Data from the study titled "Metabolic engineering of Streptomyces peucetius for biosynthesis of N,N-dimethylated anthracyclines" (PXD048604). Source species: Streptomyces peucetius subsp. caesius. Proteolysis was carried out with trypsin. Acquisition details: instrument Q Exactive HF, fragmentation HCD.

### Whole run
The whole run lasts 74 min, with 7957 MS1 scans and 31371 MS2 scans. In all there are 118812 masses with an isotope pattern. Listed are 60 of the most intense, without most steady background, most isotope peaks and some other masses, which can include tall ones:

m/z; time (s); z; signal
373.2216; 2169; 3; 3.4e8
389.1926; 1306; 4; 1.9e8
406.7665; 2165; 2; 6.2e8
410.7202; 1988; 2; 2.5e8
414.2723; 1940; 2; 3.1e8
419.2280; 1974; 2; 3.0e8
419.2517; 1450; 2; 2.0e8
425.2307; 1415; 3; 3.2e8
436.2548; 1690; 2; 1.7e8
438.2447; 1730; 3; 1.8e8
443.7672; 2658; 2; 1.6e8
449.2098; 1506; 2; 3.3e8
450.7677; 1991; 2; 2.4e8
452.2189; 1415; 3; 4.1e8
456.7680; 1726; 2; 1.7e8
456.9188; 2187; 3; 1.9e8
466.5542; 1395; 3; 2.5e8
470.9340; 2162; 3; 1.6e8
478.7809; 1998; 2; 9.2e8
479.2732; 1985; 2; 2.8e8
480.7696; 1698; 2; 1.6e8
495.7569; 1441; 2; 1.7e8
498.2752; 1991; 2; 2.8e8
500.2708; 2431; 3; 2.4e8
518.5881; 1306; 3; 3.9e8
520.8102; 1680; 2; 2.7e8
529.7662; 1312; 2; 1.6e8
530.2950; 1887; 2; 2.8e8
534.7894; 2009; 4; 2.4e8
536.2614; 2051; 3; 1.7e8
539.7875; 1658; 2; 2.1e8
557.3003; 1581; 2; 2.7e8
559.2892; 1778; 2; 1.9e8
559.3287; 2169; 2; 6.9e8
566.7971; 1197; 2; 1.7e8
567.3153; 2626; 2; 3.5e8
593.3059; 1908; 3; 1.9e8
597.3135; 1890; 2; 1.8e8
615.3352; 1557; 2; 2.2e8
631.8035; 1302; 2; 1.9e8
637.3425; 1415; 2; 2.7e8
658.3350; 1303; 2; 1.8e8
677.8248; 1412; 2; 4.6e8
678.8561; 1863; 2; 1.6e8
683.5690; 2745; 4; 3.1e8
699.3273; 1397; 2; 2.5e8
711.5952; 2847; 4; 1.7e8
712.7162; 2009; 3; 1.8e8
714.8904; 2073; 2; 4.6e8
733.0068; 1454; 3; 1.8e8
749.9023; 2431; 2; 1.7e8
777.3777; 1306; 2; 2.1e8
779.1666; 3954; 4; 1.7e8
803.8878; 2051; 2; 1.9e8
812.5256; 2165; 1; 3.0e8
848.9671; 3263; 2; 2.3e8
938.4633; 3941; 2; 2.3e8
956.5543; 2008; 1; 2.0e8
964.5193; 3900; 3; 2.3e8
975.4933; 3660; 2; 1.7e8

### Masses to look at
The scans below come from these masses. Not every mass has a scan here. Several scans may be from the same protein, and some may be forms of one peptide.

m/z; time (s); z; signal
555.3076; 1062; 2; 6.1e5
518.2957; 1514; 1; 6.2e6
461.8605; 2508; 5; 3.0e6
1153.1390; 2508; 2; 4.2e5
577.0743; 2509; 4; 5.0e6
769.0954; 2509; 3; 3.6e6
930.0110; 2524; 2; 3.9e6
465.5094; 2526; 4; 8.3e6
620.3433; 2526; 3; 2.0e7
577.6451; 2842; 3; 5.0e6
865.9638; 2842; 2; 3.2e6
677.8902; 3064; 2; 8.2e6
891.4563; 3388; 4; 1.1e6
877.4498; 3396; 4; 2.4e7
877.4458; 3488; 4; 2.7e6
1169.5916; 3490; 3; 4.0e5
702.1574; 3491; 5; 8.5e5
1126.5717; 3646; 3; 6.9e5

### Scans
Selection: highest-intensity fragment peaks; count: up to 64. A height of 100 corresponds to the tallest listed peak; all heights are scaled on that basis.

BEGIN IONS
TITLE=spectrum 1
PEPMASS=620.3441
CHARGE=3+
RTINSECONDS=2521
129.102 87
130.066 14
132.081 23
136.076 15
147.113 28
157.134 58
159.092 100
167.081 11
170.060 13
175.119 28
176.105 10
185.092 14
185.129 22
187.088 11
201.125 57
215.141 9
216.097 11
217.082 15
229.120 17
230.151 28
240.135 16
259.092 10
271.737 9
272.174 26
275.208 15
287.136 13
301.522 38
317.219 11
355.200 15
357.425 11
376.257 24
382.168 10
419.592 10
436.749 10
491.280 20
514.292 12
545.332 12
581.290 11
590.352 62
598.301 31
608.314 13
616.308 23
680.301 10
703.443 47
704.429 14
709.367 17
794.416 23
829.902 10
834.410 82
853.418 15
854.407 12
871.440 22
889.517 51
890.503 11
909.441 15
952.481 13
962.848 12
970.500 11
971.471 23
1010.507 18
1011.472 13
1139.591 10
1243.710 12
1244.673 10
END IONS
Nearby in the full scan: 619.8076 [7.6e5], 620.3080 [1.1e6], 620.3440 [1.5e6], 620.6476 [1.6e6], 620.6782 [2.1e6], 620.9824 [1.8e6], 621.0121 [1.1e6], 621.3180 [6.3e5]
Peak annotations:
ion	m/z
y1 +K	147.113
y2 +K	275.208
y3 +T	376.257
y4 +D	491.280
y5 +V	590.352
y6 +I	703.443
y7 +W	889.517
y11	1243.710
b5	616.308
b8 +PSA	871.440
b9 +V	970.500
y1-H2O	129.102
y7-NH3++	436.749
b5-H2O	598.301
b8-H2O	853.418
b8-NH3	854.407
b9-H2O	952.481
int. VPSA	355.200
immonium W	159.092
Putative peptide: EMQKVPSAVWIVDTKK (secure)

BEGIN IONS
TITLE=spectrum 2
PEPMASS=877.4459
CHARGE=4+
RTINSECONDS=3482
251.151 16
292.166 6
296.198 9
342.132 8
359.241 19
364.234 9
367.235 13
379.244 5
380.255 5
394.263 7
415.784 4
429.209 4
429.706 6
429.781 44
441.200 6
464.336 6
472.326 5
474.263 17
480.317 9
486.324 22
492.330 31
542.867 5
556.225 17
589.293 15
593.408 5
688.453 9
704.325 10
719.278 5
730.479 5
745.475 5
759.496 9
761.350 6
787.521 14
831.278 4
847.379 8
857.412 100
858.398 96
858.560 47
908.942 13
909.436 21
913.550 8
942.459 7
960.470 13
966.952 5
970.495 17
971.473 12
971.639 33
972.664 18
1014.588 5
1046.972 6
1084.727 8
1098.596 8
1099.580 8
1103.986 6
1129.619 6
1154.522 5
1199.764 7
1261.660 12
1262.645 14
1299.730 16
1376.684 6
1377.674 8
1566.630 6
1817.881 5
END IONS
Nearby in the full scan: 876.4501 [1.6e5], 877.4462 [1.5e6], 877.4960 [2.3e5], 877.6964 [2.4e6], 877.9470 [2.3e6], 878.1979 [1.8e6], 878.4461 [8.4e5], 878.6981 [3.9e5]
Peak annotations:
ion	m/z
y3 +AIR	359.241
y4 +D	474.263
y5 +D	589.293
y6 +N(+0.98)	704.325
y7 +G	761.350
y8 +P	858.398
y8++	429.706
y9 +I	971.473
y10 +K	1099.580
y11 +Y	1262.645
y12 +D	1377.674
y16	1817.881
y16++	909.436
y17++ +D	966.952
y18++ +C(+57.02)	1046.972
y19++ +N	1103.986
y20++ +T	1154.522
b3 +KLH	379.244
b4 +I	492.330
b6 +PV	688.453
b7 +V	787.521
b7++	394.263
b8 +A	858.560
b8++	429.781
b9 +I	971.639
b9++	486.324
b10 +L	1084.727
b10++	542.867
b11 +D	1199.764
a4	464.336
int. LH	251.151
int. YK	292.166
int. PVV	296.198
int. PDE	342.132
int. LHI	364.234
int. PVVA	367.235
int. PDEV	441.200
int. PVVAI	480.317
int. PDEVD	556.225
int. PVVAIL	593.408
Putative peptide: KLHIPVVAILDTNC(+57.02)DPDEVDYKIPGN(+0.98)DDAIR (secure)

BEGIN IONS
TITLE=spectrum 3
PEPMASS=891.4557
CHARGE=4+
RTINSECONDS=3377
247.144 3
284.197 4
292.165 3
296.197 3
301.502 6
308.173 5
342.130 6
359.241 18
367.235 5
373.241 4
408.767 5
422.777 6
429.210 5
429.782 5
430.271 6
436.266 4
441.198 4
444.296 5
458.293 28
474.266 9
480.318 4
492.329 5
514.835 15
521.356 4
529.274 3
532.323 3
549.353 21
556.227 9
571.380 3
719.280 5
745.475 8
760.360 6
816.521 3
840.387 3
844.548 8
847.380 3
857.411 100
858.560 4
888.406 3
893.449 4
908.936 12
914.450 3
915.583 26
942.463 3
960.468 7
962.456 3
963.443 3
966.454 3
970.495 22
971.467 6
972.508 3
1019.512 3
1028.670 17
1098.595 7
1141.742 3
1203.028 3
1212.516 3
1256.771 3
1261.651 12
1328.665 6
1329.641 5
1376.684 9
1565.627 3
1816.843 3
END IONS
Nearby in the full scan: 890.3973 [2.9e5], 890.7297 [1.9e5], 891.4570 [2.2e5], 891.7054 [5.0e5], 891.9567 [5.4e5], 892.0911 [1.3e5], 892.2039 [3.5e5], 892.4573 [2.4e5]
Peak annotations:
ion	m/z
y3 +AIR	359.241
y4 +D	474.266
y7 +GND	760.360
y8 +P	857.411
y8++	429.210
y9 +I	970.495
y10 +K	1098.595
y11 +Y	1261.651
y12 +D	1376.684
y16++	908.936
y17++ +D	966.454
b3 +(+57.02)-KLH	436.266
b4 +I	549.353
b6 +PV	745.475
b6++	373.241
b7 +V	844.548
b7++	422.777
b8 +A	915.583
b8++	458.293
b9 +I	1028.670
b9++	514.835
b10 +L	1141.742
b10++	571.380
b11 +D	1256.771
y8-NH3	840.387
y21-NH3++	1203.028
b4-NH3	532.323
a4	521.356
int. VAI	284.197
int. YK	292.165
int. PVV	296.197
int. PDE	342.130
int. PVVA	367.235
int. PDEV	441.198
int. PVVAI	480.318
int. PDEVD	556.227
Putative peptide: (+57.02)-KLHIPVVAILDTNC(+57.02)DPDEVDYKIPGNDDAIR (uncertain); else K(+57.02)LHIPVVAILDTNC(+57.02)DPDEVDYKIPGNDDAIR (outside chance); else KLH(+57.02)IPVVAILDTNC(+57.02)DPDEVDYKIPGNDDAIR (outside chance)
Positional isomers that this scan does not fully resolve.

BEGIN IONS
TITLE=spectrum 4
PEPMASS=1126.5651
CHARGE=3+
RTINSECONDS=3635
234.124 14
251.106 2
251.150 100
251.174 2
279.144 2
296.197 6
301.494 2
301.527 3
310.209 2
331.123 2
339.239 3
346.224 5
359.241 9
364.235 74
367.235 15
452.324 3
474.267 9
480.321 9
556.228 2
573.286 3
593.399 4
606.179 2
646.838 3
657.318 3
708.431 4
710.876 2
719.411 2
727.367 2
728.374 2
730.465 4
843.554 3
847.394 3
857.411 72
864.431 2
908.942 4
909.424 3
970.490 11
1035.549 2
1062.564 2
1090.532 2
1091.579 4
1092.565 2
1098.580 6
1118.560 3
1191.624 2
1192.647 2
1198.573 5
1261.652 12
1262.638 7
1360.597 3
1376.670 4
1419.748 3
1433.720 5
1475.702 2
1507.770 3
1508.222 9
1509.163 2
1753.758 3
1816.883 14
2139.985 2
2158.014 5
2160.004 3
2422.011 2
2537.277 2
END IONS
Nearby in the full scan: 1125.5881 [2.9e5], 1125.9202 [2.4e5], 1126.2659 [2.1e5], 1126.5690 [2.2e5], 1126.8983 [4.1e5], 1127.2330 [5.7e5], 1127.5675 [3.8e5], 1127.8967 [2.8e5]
Against scan 2, the neutral mass is about 129.08 Da lighter. The peaks in common include that scan's y3 and y4. Moved by the same mass: scan 2's y10 to 970.490 (y9 here).
Peak annotations:
ion	m/z
y3 +AIR	359.241
y4 +D	474.267
y8	857.411
y9 +I	970.490
y10 +K	1098.580
y11 +Y	1261.652
y12 +D	1376.670
y16	1816.883
y16++	908.942
y21	2422.011
b2 +LH	251.150
b3 +I	364.235
b7	730.465
b8 +I	843.554
b3-H2O	346.224
int. PVV	296.197
int. DTN	331.123
int. KIP	339.239
int. PVVA	367.235
int. PVVAI	480.321
int. PDEVD	556.228
int. PVVAIL	593.399
Putative peptide: LHIPVVAILDTNC(+57.02)DPDEVDYKIPGNDDAIR (probable)

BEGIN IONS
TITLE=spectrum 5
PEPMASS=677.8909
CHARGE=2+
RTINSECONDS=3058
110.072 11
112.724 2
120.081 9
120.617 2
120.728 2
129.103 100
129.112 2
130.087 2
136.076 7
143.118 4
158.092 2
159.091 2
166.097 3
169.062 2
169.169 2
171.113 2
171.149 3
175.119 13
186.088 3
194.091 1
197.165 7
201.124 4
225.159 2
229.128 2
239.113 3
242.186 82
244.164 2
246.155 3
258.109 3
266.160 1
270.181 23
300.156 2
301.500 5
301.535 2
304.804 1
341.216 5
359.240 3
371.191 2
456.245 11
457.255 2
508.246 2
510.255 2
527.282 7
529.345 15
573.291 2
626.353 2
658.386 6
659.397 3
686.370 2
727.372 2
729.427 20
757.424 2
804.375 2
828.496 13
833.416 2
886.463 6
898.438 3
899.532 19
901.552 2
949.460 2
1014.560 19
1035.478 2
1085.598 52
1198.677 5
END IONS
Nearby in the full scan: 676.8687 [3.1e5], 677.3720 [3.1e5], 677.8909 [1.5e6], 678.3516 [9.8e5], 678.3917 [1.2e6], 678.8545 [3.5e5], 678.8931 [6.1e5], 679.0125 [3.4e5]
Peak annotations:
ion	m/z
y1 +R	175.119
y2 +A	246.155
y3 +I	359.240
y5 +GL	529.345
y6 +E	658.386
y7 +A	729.427
y8 +V	828.496
y9 +A	899.532
y10 +D	1014.560
y11 +A	1085.598
y12 +I	1198.677
b2 +(+57.02)-VI	270.181
b3 +A	341.216
b4 +D	456.245
b5 +A	527.282
b6 +V	626.353
y1-NH3	158.092
y2-NH3	229.128
a1	129.103
a2	242.186
int. AV-CO	143.118
int. AV	171.113
int. ADA	258.109
int. IAD	300.156
int. IADA	371.191
immonium R	129.112
Putative peptide: (+57.02)-VIADAVAEGLIAR (favoured)

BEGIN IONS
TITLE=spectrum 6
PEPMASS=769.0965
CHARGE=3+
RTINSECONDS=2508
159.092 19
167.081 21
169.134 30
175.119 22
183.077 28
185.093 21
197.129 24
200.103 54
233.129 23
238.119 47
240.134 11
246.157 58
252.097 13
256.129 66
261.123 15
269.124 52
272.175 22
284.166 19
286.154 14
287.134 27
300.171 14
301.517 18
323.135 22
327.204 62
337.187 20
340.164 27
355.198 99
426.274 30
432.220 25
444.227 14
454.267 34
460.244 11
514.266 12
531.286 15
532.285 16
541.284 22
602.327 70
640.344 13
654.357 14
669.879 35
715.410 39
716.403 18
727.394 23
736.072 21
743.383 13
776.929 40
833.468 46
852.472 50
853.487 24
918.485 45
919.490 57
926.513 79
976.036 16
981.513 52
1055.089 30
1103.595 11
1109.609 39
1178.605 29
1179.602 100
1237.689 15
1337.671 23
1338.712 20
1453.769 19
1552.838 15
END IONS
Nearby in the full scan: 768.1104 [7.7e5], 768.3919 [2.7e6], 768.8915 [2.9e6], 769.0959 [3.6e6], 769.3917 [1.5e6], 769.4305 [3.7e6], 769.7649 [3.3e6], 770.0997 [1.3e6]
Peak annotations:
ion	m/z
y1 +R	175.119
y2 +A	246.157
y4 +GE	432.220
y5 +V	531.286
y6 +A	602.327
y7 +I	715.410
y8 +H	852.472
y9 +E	981.513
y10 +K	1109.609
y11 +K	1237.689
y12++ +T	669.879
y13 +D	1453.769
y14 +V	1552.838
y14++	776.929
y15++ +I	833.468
y16++ +W	926.513
y17++ +V	976.036
y19++ +SA	1055.089
y20++ +P	1103.595
y20+++	736.072
b2 +VP	197.129
b3 +S	284.166
b4 +A	355.198
b5 +V	454.267
b6 +W	640.344
b13++	727.394
y5-NH3	514.266
b4-H2O	337.187
a2	169.134
a4	327.204
a5	426.274
int. PS-H2O	167.081
int. PS	185.093
int. PSA-H2O	238.119
int. PSA	256.129
int. WI-CO	272.175
int. VW	286.154
int. WI	300.171
int. SAVW	444.227
int. PSAVWI	654.357
immonium W	159.092
Putative peptide: VPSAVWIVDTKKEHIAVGEAR (secure)

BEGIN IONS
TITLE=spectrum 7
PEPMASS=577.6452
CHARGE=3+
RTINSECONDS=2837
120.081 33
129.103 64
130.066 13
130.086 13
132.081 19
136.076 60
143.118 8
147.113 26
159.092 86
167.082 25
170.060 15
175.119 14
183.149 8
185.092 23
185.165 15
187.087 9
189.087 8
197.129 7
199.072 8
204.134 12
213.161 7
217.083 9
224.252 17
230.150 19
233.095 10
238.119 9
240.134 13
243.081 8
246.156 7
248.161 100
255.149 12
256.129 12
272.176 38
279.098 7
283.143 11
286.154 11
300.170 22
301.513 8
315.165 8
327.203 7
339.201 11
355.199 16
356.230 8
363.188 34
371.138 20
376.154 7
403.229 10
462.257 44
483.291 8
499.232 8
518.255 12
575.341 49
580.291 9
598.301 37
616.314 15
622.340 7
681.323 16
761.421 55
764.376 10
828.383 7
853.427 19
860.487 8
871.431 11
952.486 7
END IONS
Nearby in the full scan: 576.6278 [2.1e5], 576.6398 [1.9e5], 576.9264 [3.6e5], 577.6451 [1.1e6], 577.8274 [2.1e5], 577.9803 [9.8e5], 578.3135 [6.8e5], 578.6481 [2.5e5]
Compared with scan 1, the neutral mass is about 128.10 Da lighter. The peaks in common include that scan's b5, b8 and y1. Moved by the same mass: that scan's y3 to 248.161 (y2 here), y4 to 363.188 (y3 here), y5 to 462.257 (y4 here), y6 to 575.341 (y5 here), y7 to 761.421 (y6 here).
Peak annotations:
ion	m/z
y1 +K	147.113
y2 +T	248.161
y3 +D	363.188
y4 +V	462.257
y5 +I	575.341
y6 +W	761.421
y7 +V	860.487
b5	616.314
b8 +PSA	871.431
y1-H2O	129.103
y1-NH3	130.086
y2-H2O	230.150
b2-H2O	243.081
b3-H2O	371.138
b4-H2O	499.232
b5-H2O	598.301
b8-H2O	853.427
b9-H2O	952.486
a2	233.095
int. PS-H2O	167.082
int. PS	185.092
int. IV-CO	185.165
int. DT-CO	189.087
int. VP	197.129
int. DT-H2O	199.072
int. IV	213.161
int. DT	217.083
int. PSA-H2O	238.119
int. PSA	256.129
int. WI-CO	272.176
int. VW	286.154
int. WI	300.170
int. VPSA	355.199
int. QKV	356.230
immonium W	159.092
Putative peptide: EMQKVPSAVWIVDTK (secure)

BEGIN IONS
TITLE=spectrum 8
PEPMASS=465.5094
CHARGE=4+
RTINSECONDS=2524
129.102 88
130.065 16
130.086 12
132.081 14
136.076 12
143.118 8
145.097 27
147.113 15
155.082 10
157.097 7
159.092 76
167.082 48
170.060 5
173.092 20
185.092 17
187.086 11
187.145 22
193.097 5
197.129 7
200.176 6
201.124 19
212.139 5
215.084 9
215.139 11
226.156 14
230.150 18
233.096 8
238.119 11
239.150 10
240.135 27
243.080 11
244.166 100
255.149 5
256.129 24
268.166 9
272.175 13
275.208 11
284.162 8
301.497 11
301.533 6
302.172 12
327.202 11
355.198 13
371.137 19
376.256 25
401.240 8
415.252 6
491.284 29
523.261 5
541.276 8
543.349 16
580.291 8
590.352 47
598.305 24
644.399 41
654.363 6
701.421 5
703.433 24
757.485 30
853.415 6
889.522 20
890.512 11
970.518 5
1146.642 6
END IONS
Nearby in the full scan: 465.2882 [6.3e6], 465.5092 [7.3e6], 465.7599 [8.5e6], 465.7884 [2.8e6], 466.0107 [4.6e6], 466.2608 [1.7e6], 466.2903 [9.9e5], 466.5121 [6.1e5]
The same neutral mass as scan 1, in a different charge state and at about the same time. The peaks in common include that scan's b9, y1, y2, y3, y4, y5, y6 and y7.
Peak annotations:
ion	m/z
y1 +K	147.113
y2 +K	275.208
y3 +T	376.256
y4 +D	491.284
y5 +V	590.352
y6 +I	703.433
y7 +W	889.522
y10 +SAV	1146.642
b9	970.518
y1-H2O	129.102
y1-NH3	130.086
b2-H2O	243.080
b3-H2O	371.137
b5-H2O	598.305
b8-H2O	853.415
a2	233.096
int. PSA-H2O	238.119
int. PSA	256.129
int. VPS	284.162
int. VPSA	355.198
int. PSAVW	541.276
int. PSAVWI	654.363
immonium W	159.092
Putative peptide: EMQKVPSAVWIVDTKK (secure)

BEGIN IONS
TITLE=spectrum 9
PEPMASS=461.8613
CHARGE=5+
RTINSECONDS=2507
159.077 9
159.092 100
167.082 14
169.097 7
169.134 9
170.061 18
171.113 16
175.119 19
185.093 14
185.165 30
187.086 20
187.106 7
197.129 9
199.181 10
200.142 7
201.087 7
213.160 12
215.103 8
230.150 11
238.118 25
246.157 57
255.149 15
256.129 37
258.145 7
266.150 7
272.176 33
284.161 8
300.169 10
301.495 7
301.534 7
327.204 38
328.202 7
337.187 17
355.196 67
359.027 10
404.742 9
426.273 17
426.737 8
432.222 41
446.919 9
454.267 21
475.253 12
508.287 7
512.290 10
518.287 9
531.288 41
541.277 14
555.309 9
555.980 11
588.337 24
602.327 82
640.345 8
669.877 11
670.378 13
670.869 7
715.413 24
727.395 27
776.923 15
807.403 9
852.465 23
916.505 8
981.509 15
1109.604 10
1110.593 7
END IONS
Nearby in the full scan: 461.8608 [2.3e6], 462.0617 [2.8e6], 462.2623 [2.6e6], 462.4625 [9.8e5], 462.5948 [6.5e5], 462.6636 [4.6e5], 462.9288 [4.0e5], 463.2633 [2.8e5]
The same neutral mass as scan 6, in a different charge state and at about the same time. Shared peaks include scan 6's y5, y6, y7, y8, y9, y10, y12++ and y14++.
Peak annotations:
ion	m/z
y1 +R	175.119
y2 +A	246.157
y4 +GE	432.222
y5 +V	531.288
y5++	266.150
y6 +A	602.327
y7 +I	715.413
y8 +H	852.465
y8++	426.737
y9 +E	981.509
y10 +K	1109.604
y10++	555.309
y12++ +TK	669.877
y12+++	446.919
y14++ +VD	776.923
y14+++	518.287
y15+++ +I	555.980
b2 +VP	197.129
b3 +S	284.161
b4 +A	355.196
b5 +V	454.267
b6 +W	640.345
b13++	727.395
b4-H2O	337.187
a2	169.134
a4	327.204
a5	426.273
int. SA	159.077
int. PS-H2O	167.082
int. AV	171.113
int. PS	185.093
int. IV-CO	185.165
int. VD-CO	187.106
int. EA	201.087
int. IV	213.160
int. VD	215.103
int. TK	230.150
int. PSA-H2O	238.118
int. PSA	256.129
int. KE	258.145
int. WI-CO	272.176
int. WI	300.169
int. KEHI	508.287
int. PSAVW	541.277
immonium W	159.092
y12++ 13C	670.378
Putative peptide: VPSAVWIVDTKKEHIAVGEAR (secure)

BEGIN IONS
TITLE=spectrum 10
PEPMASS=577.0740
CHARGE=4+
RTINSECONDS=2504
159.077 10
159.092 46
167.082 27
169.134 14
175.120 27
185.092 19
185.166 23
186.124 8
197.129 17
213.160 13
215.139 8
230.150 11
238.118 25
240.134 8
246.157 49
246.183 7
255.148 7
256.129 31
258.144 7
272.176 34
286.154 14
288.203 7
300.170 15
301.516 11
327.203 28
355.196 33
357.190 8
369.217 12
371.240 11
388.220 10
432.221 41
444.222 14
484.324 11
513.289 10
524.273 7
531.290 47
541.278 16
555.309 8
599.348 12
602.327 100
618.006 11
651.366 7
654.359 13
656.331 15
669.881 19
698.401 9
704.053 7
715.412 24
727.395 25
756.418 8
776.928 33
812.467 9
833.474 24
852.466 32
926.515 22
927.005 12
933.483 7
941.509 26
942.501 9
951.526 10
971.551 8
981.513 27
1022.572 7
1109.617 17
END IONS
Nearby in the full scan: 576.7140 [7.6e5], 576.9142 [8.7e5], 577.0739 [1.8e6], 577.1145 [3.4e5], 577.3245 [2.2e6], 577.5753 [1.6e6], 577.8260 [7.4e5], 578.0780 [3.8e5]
Same neutral mass as scan 6, at another charge and at about the same time. Shared peaks include scan 6's y7, y8, y9, y10, y12++, y14++, y15++ and y16++.
Peak annotations:
ion	m/z
y1 +R	175.120
y2 +A	246.157
y4 +GE	432.221
y5 +V	531.290
y6 +A	602.327
y7 +I	715.412
y8 +H	852.466
y9 +E	981.513
y10 +K	1109.617
y10++	555.309
y12++ +TK	669.881
y14++ +VD	776.928
y15++ +I	833.474
y16++ +W	926.515
y16+++	618.006
b2 +VP	197.129
b4 +SA	355.196
y3-H2O	357.190
a2	169.134
a4	327.203
int. SA	159.077
int. PS-H2O	167.082
int. PS	185.092
int. IV-CO	185.166
int. IV	213.160
int. TK	230.150
int. PSA-H2O	238.118
int. KE-H2O	240.134
int. PSA	256.129
int. KE	258.144
int. WI-CO	272.176
int. VW	286.154
int. WI	300.170
int. SAVW	444.222
int. PSAVW	541.278
int. PSAVWI	654.359
immonium W	159.092
Putative peptide: VPSAVWIVDTKKEHIAVGEAR (secure)

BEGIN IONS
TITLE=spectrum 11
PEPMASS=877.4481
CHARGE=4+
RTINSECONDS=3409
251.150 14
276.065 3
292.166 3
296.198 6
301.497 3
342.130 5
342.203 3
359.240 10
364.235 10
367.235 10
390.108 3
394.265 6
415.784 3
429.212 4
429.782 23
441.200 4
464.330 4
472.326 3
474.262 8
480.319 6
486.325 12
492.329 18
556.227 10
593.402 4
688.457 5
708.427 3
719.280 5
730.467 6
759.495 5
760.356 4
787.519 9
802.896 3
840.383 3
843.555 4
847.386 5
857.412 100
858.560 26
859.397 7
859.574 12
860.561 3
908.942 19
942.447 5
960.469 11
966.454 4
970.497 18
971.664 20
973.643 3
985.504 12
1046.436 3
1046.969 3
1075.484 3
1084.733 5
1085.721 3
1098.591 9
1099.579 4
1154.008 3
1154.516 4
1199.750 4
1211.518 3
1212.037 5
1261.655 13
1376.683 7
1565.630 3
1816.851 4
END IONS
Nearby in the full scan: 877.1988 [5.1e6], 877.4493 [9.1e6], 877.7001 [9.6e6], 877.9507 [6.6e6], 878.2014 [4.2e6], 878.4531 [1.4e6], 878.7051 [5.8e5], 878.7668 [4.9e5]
Peak annotations:
ion	m/z
y3 +AIR	359.240
y4 +D	474.262
y7 +GND	760.356
y8 +P	857.412
y8++	429.212
y9 +I	970.497
y10 +K	1098.591
y11 +Y	1261.655
y12 +D	1376.683
y14++ +EV	802.896
y16 +PD	1816.851
y16++	908.942
y17++ +D	966.454
y20++ +TNC(+57.02)	1154.008
y21++ +D	1211.518
b4	492.329
b6 +PV	688.457
b7 +V	787.519
b7++	394.265
b8 +A	858.560
b8++	429.782
b9++ +I	486.325
b10 +L	1084.733
b11 +D	1199.750
y8-NH3	840.383
int. LH	251.150
int. C(+57.02)D	276.065
int. YK	292.166
int. PVV	296.198
int. PDE	342.130
int. ILD	342.203
int. LHI	364.235
int. PVVA	367.235
int. NC(+57.02)D	390.108
int. PDEV	441.200
int. PVVAI	480.319
int. PDEVD	556.227
int. PVVAIL	593.402
y20++ 13C	1154.516
Putative peptide: KLHIPVVAILDTNC(+57.02)DPDEVDYKIPGNDDAIR at M+1 (favoured); else KLHIPVVAILDTN(+0.98)C(+57.02)DPDEVDYKIPGNDDAIR (outside chance)
A deamidated peptide is hard to tell from a heavier isotope of the unmodified one.

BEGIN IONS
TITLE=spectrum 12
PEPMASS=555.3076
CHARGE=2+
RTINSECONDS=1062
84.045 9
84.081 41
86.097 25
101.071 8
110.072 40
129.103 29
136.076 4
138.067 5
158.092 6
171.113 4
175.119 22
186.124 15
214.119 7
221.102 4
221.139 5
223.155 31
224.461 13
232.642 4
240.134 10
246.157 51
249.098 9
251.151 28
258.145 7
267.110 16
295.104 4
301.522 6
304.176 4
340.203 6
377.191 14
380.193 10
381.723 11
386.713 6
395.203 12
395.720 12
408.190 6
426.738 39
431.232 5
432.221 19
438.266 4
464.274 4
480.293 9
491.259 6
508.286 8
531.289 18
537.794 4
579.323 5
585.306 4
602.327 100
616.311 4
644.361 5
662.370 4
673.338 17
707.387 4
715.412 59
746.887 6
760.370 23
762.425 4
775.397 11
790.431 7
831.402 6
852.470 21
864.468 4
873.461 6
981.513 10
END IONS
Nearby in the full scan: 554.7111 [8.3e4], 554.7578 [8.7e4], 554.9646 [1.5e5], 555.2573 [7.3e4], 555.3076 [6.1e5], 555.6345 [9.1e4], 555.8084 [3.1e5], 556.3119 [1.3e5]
Relative to scan 10, the neutral mass is about 1195.67 Da lighter. Recurring here: scan 10's y1, y2, y4, y5, y6, y7, y8 and y9.
Peak annotations:
ion	m/z
y1 +R	175.119
y2 +A	246.157
y4 +GE	432.221
y5 +V	531.289
y6 +A	602.327
y7 +I	715.412
y8 +H	852.470
y8++	426.738
y9 +E	981.513
y9++	491.259
b2 +KE	258.145
b3 +H	395.203
b4 +I	508.286
b5 +A	579.323
y1-NH3	158.092
y6-NH3	585.306
b2-H2O	240.134
b3-H2O	377.191
a4	480.293
int. AV	171.113
int. HI-CO	223.155
int. EH-H2O	249.098
int. HI	251.151
int. EH	267.110
int. EHI	380.193
immonium E-H2O	84.045
immonium K-NH3	84.081
immonium L/I	86.097
immonium H	110.072
Putative peptide: KEHIAVGEAR (secure)

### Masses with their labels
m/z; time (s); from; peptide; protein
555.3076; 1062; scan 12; KEHIAVGEAR; rpsB
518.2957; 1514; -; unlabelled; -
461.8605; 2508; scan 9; VPSAVWIVDTKKEHIAVGEAR; rpsB
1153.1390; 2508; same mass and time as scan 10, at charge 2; VPSAVWIVDTKKEHIAVGEAR; rpsB
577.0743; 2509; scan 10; VPSAVWIVDTKKEHIAVGEAR; rpsB
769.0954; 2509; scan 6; VPSAVWIVDTKKEHIAVGEAR; rpsB
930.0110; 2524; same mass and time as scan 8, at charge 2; EMQKVPSAVWIVDTKK; rpsB
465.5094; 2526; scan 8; EMQKVPSAVWIVDTKK; rpsB
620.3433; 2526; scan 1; EMQKVPSAVWIVDTKK; rpsB
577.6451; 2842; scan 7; EMQKVPSAVWIVDTK; rpsB
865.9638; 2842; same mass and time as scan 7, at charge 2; EMQKVPSAVWIVDTK; rpsB
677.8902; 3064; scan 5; (+57.02)-VIADAVAEGLIAR (uncertain); rpsB, if the peptide is right
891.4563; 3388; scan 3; (+57.02)-KLHIPVVAILDTNC(+57.02)DPDEVDYKIPGNDDAIR (only a guess); rpsB, if the peptide is right
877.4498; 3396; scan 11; KLHIPVVAILDTNC(+57.02)DPDEVDYKIPGNDDAIR at M+1 (uncertain); rpsB
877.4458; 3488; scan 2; KLHIPVVAILDTNC(+57.02)DPDEVDYKIPGN(+0.98)DDAIR; rpsB
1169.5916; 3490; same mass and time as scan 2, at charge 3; KLHIPVVAILDTNC(+57.02)DPDEVDYKIPGN(+0.98)DDAIR; rpsB
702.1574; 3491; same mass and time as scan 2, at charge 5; KLHIPVVAILDTNC(+57.02)DPDEVDYKIPGN(+0.98)DDAIR; rpsB
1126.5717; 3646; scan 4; LHIPVVAILDTNC(+57.02)DPDEVDYKIPGNDDAIR; rpsB

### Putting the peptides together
- Scans 1, 2, 4, 6, 7, 8, 9, 10, 11 and 12: 6 peptides of Small ribosomal subunit protein uS2 (rpsB, A0ABY6ICF2). These scans cover residues 154-209 of its 300 residues. Scans 3 and 5 may belong here too.